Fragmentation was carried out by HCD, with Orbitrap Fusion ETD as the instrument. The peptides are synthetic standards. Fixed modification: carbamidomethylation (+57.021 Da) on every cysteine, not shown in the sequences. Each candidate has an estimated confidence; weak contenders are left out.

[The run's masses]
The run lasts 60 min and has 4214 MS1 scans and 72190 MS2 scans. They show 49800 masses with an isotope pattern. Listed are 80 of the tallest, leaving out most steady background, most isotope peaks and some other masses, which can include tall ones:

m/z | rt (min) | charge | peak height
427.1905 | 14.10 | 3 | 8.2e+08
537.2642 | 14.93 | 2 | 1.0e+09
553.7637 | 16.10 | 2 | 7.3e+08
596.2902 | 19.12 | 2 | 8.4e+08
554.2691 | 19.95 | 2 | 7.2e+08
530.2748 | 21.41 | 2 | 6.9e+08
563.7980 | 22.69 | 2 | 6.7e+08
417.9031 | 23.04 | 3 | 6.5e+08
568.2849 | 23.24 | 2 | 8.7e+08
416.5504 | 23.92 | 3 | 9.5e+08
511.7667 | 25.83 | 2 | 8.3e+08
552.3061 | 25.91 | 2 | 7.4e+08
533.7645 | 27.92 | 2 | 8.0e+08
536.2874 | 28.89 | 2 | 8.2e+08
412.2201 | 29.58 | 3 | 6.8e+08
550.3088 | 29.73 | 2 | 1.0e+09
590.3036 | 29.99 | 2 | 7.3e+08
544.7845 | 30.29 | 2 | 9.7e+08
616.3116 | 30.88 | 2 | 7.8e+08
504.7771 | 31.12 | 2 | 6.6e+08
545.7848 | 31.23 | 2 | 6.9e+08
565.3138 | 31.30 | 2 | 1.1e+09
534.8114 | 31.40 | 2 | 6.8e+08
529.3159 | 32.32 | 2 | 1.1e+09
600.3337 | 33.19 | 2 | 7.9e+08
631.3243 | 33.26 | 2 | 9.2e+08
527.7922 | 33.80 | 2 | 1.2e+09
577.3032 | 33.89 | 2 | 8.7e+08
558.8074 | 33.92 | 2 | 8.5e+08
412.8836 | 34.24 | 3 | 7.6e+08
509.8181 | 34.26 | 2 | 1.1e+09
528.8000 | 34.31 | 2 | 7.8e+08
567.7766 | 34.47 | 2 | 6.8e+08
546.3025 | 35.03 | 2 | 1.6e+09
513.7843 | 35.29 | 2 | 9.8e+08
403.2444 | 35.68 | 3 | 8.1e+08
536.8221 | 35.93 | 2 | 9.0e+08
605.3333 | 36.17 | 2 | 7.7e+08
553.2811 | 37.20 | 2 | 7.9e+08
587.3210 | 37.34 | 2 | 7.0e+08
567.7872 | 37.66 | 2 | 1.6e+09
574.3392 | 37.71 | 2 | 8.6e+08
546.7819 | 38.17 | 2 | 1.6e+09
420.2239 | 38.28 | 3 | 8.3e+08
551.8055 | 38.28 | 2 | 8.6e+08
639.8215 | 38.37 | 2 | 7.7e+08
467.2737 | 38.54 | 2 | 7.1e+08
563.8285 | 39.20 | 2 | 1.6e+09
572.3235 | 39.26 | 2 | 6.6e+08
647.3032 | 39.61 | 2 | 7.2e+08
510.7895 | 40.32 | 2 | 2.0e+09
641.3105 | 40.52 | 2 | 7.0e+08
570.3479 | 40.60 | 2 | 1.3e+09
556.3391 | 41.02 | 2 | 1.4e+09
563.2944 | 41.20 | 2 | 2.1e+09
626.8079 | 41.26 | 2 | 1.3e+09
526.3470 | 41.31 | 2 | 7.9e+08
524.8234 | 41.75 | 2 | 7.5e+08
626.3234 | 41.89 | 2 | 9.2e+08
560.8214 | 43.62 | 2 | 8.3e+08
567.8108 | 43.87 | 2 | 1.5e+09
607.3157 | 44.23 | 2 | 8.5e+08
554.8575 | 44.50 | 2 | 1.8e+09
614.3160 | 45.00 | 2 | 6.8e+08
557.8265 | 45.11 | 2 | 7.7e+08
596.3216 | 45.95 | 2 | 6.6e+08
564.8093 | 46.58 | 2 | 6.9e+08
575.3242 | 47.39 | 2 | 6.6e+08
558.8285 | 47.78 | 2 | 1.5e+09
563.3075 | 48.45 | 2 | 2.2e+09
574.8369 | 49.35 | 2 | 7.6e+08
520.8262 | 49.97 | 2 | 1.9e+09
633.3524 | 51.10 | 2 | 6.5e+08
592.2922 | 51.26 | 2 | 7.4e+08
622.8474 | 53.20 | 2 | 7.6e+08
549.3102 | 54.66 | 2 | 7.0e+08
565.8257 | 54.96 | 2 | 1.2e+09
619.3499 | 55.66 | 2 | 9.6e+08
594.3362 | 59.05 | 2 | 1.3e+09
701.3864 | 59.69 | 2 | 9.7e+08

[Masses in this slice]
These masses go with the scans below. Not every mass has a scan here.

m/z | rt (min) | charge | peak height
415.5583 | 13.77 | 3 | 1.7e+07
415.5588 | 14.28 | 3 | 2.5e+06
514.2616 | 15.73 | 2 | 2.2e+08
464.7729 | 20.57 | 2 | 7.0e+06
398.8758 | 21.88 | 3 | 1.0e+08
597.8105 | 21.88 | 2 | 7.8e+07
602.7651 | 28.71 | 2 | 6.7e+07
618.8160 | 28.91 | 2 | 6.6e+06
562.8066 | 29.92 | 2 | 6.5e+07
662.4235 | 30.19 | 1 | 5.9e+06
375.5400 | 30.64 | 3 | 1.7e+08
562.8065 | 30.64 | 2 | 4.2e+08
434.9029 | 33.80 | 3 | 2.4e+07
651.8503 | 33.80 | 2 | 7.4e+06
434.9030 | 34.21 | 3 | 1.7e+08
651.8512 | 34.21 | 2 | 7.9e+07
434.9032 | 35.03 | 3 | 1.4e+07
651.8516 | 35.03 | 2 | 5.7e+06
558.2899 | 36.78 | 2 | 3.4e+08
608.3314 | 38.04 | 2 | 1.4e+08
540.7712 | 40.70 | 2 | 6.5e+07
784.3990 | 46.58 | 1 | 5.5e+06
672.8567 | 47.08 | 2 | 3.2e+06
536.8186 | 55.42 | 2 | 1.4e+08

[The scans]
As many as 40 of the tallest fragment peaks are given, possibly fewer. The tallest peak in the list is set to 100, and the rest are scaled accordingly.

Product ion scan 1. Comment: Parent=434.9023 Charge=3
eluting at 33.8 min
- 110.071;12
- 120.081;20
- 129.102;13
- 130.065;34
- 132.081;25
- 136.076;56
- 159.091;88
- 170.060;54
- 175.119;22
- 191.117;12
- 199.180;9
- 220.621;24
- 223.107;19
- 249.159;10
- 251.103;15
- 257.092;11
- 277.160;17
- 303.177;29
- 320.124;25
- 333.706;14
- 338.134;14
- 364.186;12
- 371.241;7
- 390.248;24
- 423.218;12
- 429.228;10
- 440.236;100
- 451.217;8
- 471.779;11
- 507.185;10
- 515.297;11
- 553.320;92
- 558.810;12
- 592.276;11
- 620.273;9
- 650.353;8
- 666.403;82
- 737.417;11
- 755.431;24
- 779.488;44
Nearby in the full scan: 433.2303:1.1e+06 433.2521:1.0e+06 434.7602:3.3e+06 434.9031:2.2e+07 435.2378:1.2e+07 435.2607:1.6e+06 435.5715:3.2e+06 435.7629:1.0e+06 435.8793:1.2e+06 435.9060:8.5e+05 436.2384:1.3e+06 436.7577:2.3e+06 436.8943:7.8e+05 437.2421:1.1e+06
Top hit: WSSYLLIHQR
Probability: 0.99
Peak labels:
y(1) 175.12
y(2) 303.18
y(3) 440.24
y(3) 2+ 220.62
y(4) 553.32
y(4) 2+ 277.16
y(5) 666.40
y(5) 2+ 333.71
y(6) 779.49
y(6) 2+ 390.25
y(7) 2+ 471.78
y(8) 2+ 515.30
y(9) 2+ 558.81
p-NH3 3+ 429.23
int. SY-CO 223.11
int. SY 251.10
int. SSY-H2O 320.12
int. SSY 338.13
int. SYL 364.19
int. SSYL 451.22
immonium H 110.07
immonium Y 136.08
immonium W 159.09

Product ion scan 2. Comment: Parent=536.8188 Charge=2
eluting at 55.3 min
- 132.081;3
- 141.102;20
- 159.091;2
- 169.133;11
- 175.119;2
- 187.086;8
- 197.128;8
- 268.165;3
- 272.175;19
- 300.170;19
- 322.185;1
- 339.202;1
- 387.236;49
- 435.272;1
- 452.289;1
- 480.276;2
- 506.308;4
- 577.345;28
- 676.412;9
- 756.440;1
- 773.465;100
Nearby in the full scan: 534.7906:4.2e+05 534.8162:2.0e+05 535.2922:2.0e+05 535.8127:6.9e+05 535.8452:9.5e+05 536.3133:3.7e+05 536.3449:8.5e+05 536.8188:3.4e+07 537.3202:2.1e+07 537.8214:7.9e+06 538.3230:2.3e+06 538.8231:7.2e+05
Top hit: unassigned

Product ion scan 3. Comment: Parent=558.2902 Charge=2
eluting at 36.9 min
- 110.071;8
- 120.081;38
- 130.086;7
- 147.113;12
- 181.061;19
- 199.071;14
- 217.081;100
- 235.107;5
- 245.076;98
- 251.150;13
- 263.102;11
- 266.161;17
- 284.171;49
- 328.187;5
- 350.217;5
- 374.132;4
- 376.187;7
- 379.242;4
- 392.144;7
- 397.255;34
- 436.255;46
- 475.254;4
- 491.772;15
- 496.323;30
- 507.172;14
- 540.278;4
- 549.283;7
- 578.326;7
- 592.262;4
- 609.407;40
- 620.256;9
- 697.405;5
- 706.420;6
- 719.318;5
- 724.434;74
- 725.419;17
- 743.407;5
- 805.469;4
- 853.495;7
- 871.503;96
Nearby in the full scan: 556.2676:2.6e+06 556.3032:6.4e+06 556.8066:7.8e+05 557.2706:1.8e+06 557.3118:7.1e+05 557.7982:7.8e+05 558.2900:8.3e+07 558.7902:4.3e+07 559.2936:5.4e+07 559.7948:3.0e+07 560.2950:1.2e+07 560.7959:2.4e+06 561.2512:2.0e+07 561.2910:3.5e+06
Top hit: DEFDLVLHK
Probability: 0.99
Peak labels:
y(1) 147.11
y(2) 284.17
y(3) 397.26
y(4) 496.32
y(5) 609.41
y(6) 724.43
y(7) 871.50
y(7) 2+ 436.26
b(2) 245.08
b(3) 392.14
b(4) 507.17
b(5) 620.26
b(6) 719.32
y(1)-NH3 130.09
y(2)-H2O 266.16
y(3)-H2O 379.24
y(6)-H2O 706.42
y(7)-H2O 853.50
y(8)-H2O 2+ 491.77
b(3)-H2O 374.13
a(2) 217.08
a(5) 592.26
p-H2O 2+ 549.28
int. FD-CO 235.11
int. LH 251.15
int. FD 263.10
int. DLV 328.19
int. VLH 350.22
int. FDL 376.19
int. FDLV 475.25
immonium H 110.07
immonium F 120.08

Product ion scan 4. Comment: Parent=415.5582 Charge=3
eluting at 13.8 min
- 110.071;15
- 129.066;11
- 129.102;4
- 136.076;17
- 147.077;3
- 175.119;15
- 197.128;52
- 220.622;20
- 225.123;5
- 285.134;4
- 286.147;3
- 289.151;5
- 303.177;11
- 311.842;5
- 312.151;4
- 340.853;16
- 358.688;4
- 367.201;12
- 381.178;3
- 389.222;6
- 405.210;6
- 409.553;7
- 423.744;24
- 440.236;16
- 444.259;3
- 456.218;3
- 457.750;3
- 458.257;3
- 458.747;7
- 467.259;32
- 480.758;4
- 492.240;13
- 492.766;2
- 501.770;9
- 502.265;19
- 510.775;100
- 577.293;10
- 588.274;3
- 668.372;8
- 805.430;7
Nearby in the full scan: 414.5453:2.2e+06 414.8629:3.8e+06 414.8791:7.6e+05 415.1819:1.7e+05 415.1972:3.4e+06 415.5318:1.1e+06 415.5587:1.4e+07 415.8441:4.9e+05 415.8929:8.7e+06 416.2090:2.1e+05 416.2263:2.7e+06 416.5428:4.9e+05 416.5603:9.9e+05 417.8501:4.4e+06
Top hit: [-17.0265]-QISSLRHHQR
Probability: 0.99
Peak labels:
y(1) 175.12
y(2) 303.18
y(3) 440.24
y(3) 2+ 220.62
y(4) 577.29
y(4) 2+ 289.15
y(5) 2+ 367.20
y(6) 2+ 423.74
y(7) 2+ 467.26
y(7) 3+ 311.84
y(8) 2+ 510.78
y(8) 3+ 340.85
b(2) 225.12
b(6) 668.37
b(7) 805.43
y(2)-NH3 286.15
y(5)-NH3 2+ 358.69
y(7)-H2O 2+ 458.26
y(7)-NH3 2+ 458.75
y(8)-H2O 2+ 501.77
y(8)-NH3 2+ 502.27
b(4)-H2O 381.18
a(2) 197.13
p-H2O 3+ 409.55
int. SSLR 444.26
immonium H 110.07

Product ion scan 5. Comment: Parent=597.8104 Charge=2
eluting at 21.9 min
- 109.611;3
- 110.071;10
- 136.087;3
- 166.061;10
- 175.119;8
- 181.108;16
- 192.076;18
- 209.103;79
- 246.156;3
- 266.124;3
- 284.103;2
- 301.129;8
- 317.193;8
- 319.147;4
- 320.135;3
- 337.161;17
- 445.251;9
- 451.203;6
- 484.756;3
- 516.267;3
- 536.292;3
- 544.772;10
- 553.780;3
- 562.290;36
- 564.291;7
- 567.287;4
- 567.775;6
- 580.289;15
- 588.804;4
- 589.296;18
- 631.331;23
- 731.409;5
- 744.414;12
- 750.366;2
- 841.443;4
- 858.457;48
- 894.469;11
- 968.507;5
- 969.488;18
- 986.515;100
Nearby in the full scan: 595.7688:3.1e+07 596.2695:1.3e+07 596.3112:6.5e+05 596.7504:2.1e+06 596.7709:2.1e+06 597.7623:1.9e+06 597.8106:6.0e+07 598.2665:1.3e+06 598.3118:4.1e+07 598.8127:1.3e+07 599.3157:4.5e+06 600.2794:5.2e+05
Top hit: AHQNLWQAAR
Probability: 0.99
Peak labels:
y(1) 175.12
y(2) 246.16
y(3) 317.19
y(4) 445.25
y(5) 631.33
y(6) 744.41
y(7) 858.46
y(8) 986.52
y(9) 2+ 562.29
b(2) 209.10
b(3) 337.16
b(4) 451.20
b(5) 564.29
b(6) 750.37
y(8)-NH3 969.49
y(9)-NH3 2+ 553.78
b(3)-H2O 319.15
b(3)-NH3 320.14
a(2) 181.11
a(5) 536.29
p-H2O 2+ 588.80
p-NH3 2+ 589.30
int. HQ 266.12
immonium H 110.07

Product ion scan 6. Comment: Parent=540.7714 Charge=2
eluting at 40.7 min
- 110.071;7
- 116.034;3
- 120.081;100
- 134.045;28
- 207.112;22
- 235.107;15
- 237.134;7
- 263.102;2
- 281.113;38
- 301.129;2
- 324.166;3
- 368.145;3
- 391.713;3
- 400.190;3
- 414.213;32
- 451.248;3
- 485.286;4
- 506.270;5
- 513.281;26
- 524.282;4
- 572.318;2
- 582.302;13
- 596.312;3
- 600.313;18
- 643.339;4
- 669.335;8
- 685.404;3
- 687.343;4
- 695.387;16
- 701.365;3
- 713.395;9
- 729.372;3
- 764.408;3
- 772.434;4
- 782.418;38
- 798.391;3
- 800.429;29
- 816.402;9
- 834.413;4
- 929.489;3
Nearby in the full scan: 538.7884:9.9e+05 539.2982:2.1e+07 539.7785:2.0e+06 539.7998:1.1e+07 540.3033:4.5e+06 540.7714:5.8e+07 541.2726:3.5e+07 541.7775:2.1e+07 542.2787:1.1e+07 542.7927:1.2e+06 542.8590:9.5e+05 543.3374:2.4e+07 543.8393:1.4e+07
Top hit: LYHVSISFD
Probability: 0.99
Peak labels:
y(1) 134.05
y(2) 281.11
y(3) 368.15
b(3) 414.21
b(4) 513.28
b(5) 600.31
b(6) 713.40
b(7) 800.43
y(1)-H2O 116.03
y(2)-H2O 263.10
b(5)-H2O 582.30
b(6)-H2O 695.39
b(7)-H2O 782.42
b(7)-H2O 2+ 391.71
b(8)-H2O 929.49
a(4) 485.29
a(5) 572.32
a(6) 685.40
a(7) 772.43
int. SF-CO 207.11
int. SF 235.11
int. HV 237.13
int. YH 301.13
int. HVS 324.17
int. YHV 400.19
immonium H 110.07
immonium F 120.08

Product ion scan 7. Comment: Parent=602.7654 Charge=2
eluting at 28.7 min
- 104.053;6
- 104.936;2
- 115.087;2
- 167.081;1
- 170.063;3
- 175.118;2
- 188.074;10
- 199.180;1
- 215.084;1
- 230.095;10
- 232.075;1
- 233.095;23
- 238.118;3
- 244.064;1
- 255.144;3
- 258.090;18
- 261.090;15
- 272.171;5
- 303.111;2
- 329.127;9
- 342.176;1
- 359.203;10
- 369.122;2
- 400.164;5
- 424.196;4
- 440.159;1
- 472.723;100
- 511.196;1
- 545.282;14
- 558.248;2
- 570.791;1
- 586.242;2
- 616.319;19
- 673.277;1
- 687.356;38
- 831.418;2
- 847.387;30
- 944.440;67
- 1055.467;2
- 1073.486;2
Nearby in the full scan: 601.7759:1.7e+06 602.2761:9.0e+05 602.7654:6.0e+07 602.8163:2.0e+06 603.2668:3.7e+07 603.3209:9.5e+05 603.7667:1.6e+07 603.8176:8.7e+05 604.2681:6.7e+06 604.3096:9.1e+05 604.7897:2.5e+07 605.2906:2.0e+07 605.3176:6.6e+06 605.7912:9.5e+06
Top hit: MEPCAAWSPR
Probability: 0.99
Peak labels:
y(1) 175.12
y(2) 272.17
y(3) 359.20
y(4) 545.28
y(5) 616.32
y(6) 687.36
y(7) 847.39
y(7) 2+ 424.20
y(8) 944.44
y(8) 2+ 472.72
y(9) 1073.49
b(2) 261.09
y(2)-NH3 255.14
y(3)-NH3 342.18
y(9)-H2O 1055.47
a(2) 233.10
int. PC-CO 230.10
int. CA 232.08
int. PC 258.09
int. CAA 303.11
int. PCA 329.13
int. PCAA 400.16
int. PCAAW 586.24
int. PCAAWS 673.28
immonium M 104.05

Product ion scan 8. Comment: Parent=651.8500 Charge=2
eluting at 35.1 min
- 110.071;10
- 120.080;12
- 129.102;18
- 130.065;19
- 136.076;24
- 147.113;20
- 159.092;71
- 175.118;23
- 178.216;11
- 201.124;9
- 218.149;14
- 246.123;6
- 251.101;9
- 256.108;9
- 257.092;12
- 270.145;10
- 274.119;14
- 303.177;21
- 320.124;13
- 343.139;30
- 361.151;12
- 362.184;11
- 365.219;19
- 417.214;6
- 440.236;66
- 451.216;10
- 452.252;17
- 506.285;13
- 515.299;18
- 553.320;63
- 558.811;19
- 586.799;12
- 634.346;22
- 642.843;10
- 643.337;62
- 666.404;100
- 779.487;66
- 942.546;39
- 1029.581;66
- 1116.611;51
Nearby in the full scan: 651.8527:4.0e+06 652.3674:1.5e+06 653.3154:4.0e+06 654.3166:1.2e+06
Same neutral mass as scan 1, in a different charge state. The peaks in common include scan 1's y(1), y(2), y(3), y(4), y(5), y(6), y(8) 2+ and y(9) 2+.
Top hit: WSSYLLIHQR
Probability: 0.99
Peak labels:
y(1) 175.12
y(2) 303.18
y(3) 440.24
y(4) 553.32
y(5) 666.40
y(6) 779.49
y(7) 942.55
y(8) 1029.58
y(8) 2+ 515.30
y(9) 1116.61
y(9) 2+ 558.81
b(2) 274.12
b(3) 361.15
y(8)-H2O 2+ 506.29
b(2)-H2O 256.11
b(3)-H2O 343.14
a(2) 246.12
p-H2O 2+ 642.84
p-NH3 2+ 643.34
int. SY 251.10
int. SSYL 451.22
immonium H 110.07
immonium Y 136.08
immonium W 159.09

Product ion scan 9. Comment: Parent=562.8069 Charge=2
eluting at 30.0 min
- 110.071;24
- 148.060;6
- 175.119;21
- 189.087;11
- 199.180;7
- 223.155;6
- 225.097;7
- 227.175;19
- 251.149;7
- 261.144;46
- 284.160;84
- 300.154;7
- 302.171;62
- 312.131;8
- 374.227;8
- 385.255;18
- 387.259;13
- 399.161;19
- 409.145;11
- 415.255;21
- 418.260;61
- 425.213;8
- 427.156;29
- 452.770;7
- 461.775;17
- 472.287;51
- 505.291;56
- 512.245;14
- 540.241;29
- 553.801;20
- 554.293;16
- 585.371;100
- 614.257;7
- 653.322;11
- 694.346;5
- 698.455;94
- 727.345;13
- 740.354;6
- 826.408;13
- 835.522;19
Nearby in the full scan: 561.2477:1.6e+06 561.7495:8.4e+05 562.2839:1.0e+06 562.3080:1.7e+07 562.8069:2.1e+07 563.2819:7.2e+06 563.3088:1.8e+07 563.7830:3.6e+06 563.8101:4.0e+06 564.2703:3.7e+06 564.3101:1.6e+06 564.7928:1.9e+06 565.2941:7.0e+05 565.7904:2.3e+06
Top hit: DSSHLLSPLR
Probability: 0.99
Peak labels:
y(1) 175.12
y(3) 385.26
y(4) 472.29
y(5) 585.37
y(6) 698.46
y(7) 2+ 418.26
y(8) 2+ 461.78
y(9) 2+ 505.29
b(4) 427.16
b(5) 540.24
b(6) 653.32
b(7) 740.35
y(8)-H2O 2+ 452.77
b(4)-H2O 409.15
a(4) 399.16
a(5) 512.25
p-H2O 2+ 553.80
p-NH3 2+ 554.29
int. LL-CO 199.18
int. HL-CO 223.16
int. SH 225.10
int. LL 227.18
int. HL 251.15
int. SSH 312.13
int. SSHL 425.21
immonium H 110.07
Probably co-isolated: DAIVISCGYK (2+), giving b(3) 300.15, y(5) 614.26, y(6) 727.35, y(7) 826.41

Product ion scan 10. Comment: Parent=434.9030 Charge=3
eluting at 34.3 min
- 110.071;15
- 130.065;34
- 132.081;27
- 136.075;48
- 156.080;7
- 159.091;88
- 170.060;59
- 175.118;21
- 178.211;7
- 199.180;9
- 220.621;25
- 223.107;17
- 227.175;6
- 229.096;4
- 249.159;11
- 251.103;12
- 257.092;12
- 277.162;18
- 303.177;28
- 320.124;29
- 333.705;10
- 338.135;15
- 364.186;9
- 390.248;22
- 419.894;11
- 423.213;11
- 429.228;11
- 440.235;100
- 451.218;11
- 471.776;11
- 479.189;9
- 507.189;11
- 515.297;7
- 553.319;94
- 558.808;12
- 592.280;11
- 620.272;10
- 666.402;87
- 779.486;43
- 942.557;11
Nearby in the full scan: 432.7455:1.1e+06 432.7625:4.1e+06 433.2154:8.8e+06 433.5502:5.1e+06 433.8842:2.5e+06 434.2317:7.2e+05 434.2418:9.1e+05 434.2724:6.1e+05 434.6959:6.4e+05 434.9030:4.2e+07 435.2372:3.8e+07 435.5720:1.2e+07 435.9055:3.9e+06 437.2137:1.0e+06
Same neutral mass as scan 8, in a different charge state. The peaks in common include scan 8's y(2), y(3), y(4), y(5), y(6), y(7), y(8) 2+ and y(9) 2+.
Top hit: WSSYLLIHQR
Probability: 0.99
Peak labels:
y(1) 175.12
y(2) 303.18
y(3) 440.24
y(3) 2+ 220.62
y(4) 553.32
y(4) 2+ 277.16
y(5) 666.40
y(5) 2+ 333.71
y(6) 779.49
y(6) 2+ 390.25
y(7) 942.56
y(7) 2+ 471.78
y(8) 2+ 515.30
y(9) 2+ 558.81
y(3)-NH3 423.21
p-NH3 3+ 429.23
int. LL-CO 199.18
int. SY-CO 223.11
int. LL 227.18
int. SY 251.10
int. SSY-H2O 320.12
int. SSY 338.14
int. SYL 364.19
int. SSYL 451.22
immonium H 110.07
immonium Y 136.08
immonium W 159.09

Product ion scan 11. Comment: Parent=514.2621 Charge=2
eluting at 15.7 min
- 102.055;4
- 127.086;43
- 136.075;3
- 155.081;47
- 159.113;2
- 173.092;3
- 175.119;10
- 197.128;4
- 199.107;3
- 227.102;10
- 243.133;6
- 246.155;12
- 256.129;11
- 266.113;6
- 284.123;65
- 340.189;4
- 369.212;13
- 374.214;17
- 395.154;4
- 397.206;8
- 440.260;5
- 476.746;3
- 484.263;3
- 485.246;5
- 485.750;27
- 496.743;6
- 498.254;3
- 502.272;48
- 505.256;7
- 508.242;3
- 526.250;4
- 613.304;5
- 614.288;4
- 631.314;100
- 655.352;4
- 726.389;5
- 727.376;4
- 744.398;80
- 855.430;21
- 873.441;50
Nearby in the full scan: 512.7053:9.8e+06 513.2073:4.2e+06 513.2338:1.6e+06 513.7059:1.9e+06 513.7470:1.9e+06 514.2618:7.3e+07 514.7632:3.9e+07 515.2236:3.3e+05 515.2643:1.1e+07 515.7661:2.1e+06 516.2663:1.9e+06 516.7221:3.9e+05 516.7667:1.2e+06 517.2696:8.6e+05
Top hit: [-17.0265]-QTALQQEAR
Probability: 0.70
Peak labels:
y(1) 175.12
y(2) 246.16
y(5) 631.31
y(6) 744.40
b(3) 284.12
b(4) 397.21
y(4)-H2O 485.25
y(5)-H2O 613.30
y(5)-NH3 614.29
y(6)-H2O 726.39
y(6)-NH3 727.38
b(3)-H2O 266.11
b(5)-NH3 508.24
a(3) 256.13
a(4) 369.21
p-H2O 2+ 505.26
int. TA-H2O 155.08
int. TA 173.09
immonium E 102.06

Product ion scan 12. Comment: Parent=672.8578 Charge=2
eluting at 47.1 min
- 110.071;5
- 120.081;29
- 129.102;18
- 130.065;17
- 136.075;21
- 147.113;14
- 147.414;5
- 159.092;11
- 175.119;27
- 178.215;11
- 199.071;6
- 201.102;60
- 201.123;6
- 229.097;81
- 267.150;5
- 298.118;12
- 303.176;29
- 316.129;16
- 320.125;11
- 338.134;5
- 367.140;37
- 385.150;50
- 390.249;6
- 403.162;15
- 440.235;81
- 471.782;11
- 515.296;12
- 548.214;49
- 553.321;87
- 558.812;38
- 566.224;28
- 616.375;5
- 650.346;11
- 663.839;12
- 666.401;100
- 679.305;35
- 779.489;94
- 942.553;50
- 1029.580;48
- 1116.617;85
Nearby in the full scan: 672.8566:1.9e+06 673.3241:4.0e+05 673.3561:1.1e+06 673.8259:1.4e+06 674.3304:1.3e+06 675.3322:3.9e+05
Compared with scan 10, this peptide measures about 42.01 Da heavier. Shared peaks include that scan's y(4), y(5), y(6), y(6) 2+, y(7), y(7) 2+, y(8) 2+ and y(9) 2+.
Top hit: [+42.0106]-WSSYLLIHQR
Probability: 0.90
Peak labels:
y(1) 175.12
y(2) 303.18
y(3) 440.24
y(4) 553.32
y(5) 666.40
y(6) 779.49
y(6) 2+ 390.25
y(7) 942.55
y(7) 2+ 471.78
y(8) 1029.58
y(8) 2+ 515.30
y(9) 1116.62
y(9) 2+ 558.81
b(1) 229.10
b(2) 316.13
b(3) 403.16
b(4) 566.22
b(5) 679.31
b(2)-H2O 298.12
b(3)-H2O 385.15
b(4)-H2O 548.21
a(1) 201.10
int. SSY-H2O 320.13
int. SSY 338.13
immonium H 110.07
immonium Y 136.08
immonium W 159.09

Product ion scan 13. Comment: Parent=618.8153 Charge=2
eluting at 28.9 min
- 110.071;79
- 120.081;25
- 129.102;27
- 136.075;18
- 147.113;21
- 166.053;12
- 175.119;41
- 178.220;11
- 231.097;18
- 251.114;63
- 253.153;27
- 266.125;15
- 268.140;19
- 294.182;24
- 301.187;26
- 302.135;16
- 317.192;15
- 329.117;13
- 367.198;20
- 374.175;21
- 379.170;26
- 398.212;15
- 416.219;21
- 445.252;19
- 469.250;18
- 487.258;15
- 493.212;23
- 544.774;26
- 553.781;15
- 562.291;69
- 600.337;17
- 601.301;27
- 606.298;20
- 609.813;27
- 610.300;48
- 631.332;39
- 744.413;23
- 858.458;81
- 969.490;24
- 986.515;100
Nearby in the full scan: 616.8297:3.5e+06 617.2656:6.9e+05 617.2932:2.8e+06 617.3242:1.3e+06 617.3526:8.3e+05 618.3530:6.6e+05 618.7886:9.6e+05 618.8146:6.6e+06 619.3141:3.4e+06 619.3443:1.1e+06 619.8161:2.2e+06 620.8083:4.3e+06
Relative to scan 5, this peptide measures about 42.01 Da heavier. The peaks in common include that scan's y(1), y(3), y(4), y(5), y(6), y(7), y(8) and y(9) 2+. Moved by the same mass: scan 5's b(2) to 251.11, b(3) to 379.17, b(4) to 493.21, b(5) to 606.30.
Top hit: [+42.0106]-AHQNLWQAAR
Probability: 0.90
Peak labels:
y(1) 175.12
y(3) 317.19
y(4) 445.25
y(5) 631.33
y(6) 744.41
y(7) 858.46
y(8) 986.52
y(9) 2+ 562.29
b(2) 251.11
b(3) 379.17
b(4) 493.21
b(5) 606.30
y(8)-NH3 969.49
y(9)-NH3 2+ 553.78
p-H2O 2+ 609.81
p-NH3 2+ 610.30
int. HQ 266.13
immonium H 110.07

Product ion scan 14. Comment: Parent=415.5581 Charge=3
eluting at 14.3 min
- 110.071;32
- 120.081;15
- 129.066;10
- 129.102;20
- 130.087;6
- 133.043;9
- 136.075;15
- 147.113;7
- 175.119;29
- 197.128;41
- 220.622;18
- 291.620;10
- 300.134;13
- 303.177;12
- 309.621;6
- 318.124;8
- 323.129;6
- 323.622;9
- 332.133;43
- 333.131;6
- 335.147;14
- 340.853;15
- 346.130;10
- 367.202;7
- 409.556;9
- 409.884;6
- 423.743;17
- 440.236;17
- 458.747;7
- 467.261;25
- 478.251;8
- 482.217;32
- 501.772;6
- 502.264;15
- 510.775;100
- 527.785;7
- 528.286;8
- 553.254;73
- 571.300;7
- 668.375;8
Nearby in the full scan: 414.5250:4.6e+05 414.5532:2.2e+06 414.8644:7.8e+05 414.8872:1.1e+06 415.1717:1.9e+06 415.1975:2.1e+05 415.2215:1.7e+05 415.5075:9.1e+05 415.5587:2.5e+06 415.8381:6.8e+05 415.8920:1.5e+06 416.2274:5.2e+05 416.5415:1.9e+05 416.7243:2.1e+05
Same precursor as scan 4 and at about the same time. Shared peaks include scan 4's y(2), y(3), y(3) 2+, y(5) 2+, y(6) 2+, y(7) 2+, y(8) 2+ and y(8) 3+.
Top hit: [-17.0265]-QISSLRHHQR
Probability: 0.99
Peak labels:
y(1) 175.12
y(2) 303.18
y(3) 440.24
y(3) 2+ 220.62
y(5) 2+ 367.20
y(6) 2+ 423.74
y(7) 2+ 467.26
y(8) 2+ 510.78
y(8) 3+ 340.85
b(6) 668.38
y(7)-NH3 2+ 458.75
y(8)-H2O 2+ 501.77
y(8)-NH3 2+ 502.26
a(2) 197.13
p-H2O 3+ 409.56
p-NH3 3+ 409.88
immonium H 110.07

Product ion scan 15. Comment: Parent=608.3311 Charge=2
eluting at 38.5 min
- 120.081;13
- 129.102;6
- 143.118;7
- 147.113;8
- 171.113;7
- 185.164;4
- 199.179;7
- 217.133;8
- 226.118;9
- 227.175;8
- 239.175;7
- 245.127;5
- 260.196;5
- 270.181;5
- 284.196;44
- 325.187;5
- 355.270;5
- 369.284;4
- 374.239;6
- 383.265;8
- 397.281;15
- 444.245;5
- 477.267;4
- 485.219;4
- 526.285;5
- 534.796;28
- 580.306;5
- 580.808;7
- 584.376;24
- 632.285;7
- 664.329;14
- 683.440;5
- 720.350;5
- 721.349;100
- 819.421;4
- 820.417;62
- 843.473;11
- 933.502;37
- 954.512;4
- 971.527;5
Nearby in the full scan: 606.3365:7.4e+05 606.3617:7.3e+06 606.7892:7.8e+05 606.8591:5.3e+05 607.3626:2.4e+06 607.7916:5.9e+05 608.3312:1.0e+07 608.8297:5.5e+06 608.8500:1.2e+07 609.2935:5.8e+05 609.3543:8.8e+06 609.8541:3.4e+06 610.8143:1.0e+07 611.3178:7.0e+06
Top hit: FPQCVPINLK
Probability: 0.99
Peak labels:
y(1) 147.11
y(2) 260.20
y(3) 374.24
y(5) 584.38
y(6) 683.44
y(7) 843.47
y(8) 971.53
y(9) 2+ 534.80
b(2) 245.13
b(5) 632.29
y(1)-H2O 129.10
y(8)-NH3 954.51
y(9)-NH3 2+ 526.29
a(2) 217.13
int. PIN 325.19
int. PQCV 485.22
immonium F 120.08

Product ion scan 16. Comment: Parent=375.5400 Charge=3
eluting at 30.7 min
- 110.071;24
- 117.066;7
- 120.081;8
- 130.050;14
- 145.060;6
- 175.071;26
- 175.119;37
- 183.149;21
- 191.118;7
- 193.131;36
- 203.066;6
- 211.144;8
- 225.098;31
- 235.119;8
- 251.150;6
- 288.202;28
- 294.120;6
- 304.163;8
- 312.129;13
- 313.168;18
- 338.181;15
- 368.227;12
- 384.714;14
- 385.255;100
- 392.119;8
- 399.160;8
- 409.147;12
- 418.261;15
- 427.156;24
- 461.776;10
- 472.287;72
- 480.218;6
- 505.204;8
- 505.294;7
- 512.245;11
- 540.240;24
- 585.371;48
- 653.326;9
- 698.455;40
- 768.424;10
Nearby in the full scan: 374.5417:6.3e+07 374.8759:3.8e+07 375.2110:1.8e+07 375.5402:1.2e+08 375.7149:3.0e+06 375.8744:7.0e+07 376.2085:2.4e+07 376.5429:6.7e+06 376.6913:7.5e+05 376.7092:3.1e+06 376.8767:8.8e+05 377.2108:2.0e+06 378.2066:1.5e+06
The same neutral mass as scan 9, in a different charge state. The peaks in common include that scan's y(1), y(3), y(4), y(5), y(6), y(7) 2+, y(8) 2+ and y(9) 2+.
Top hit: DSSHLLSPLR
Probability: 0.99
Peak labels:
y(1) 175.12
y(2) 288.20
y(3) 385.26
y(3) 2+ 193.13
y(4) 472.29
y(5) 585.37
y(6) 698.46
y(7) 2+ 418.26
y(8) 2+ 461.78
y(9) 2+ 505.29
b(2) 203.07
b(4) 427.16
b(5) 540.24
b(6) 653.33
y(3)-NH3 368.23
b(4)-H2O 409.15
a(2) 175.07
a(4) 399.16
a(5) 512.25
int. PL-CO 183.15
int. PL 211.14
int. SH 225.10
int. HL 251.15
int. SSH-H2O 294.12
int. SSH 312.13
int. SHL 338.18
immonium H 110.07

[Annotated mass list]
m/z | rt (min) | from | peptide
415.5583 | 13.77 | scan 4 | [-17.0265]-QISSLRHHQR
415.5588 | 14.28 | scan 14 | [-17.0265]-QISSLRHHQR
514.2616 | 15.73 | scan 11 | [-17.0265]-QTALQQEAR (uncertain)
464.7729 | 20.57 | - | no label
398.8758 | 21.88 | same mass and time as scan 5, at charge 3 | AHQNLWQAAR
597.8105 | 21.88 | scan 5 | AHQNLWQAAR
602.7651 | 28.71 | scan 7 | MEPCAAWSPR
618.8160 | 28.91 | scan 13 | [+42.0106]-AHQNLWQAAR
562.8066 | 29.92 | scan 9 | DSSHLLSPLR
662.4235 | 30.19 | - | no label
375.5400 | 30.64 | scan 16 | DSSHLLSPLR
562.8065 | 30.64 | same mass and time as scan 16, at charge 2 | DSSHLLSPLR
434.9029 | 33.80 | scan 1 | WSSYLLIHQR
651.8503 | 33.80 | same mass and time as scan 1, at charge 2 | WSSYLLIHQR
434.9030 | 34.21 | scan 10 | WSSYLLIHQR
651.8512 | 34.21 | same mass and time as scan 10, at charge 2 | WSSYLLIHQR
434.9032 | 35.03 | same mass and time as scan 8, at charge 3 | WSSYLLIHQR
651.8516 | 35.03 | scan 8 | WSSYLLIHQR
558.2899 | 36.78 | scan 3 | DEFDLVLHK
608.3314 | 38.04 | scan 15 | FPQCVPINLK
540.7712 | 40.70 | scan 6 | LYHVSISFD
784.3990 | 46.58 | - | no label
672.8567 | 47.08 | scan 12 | [+42.0106]-WSSYLLIHQR
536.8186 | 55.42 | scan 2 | no label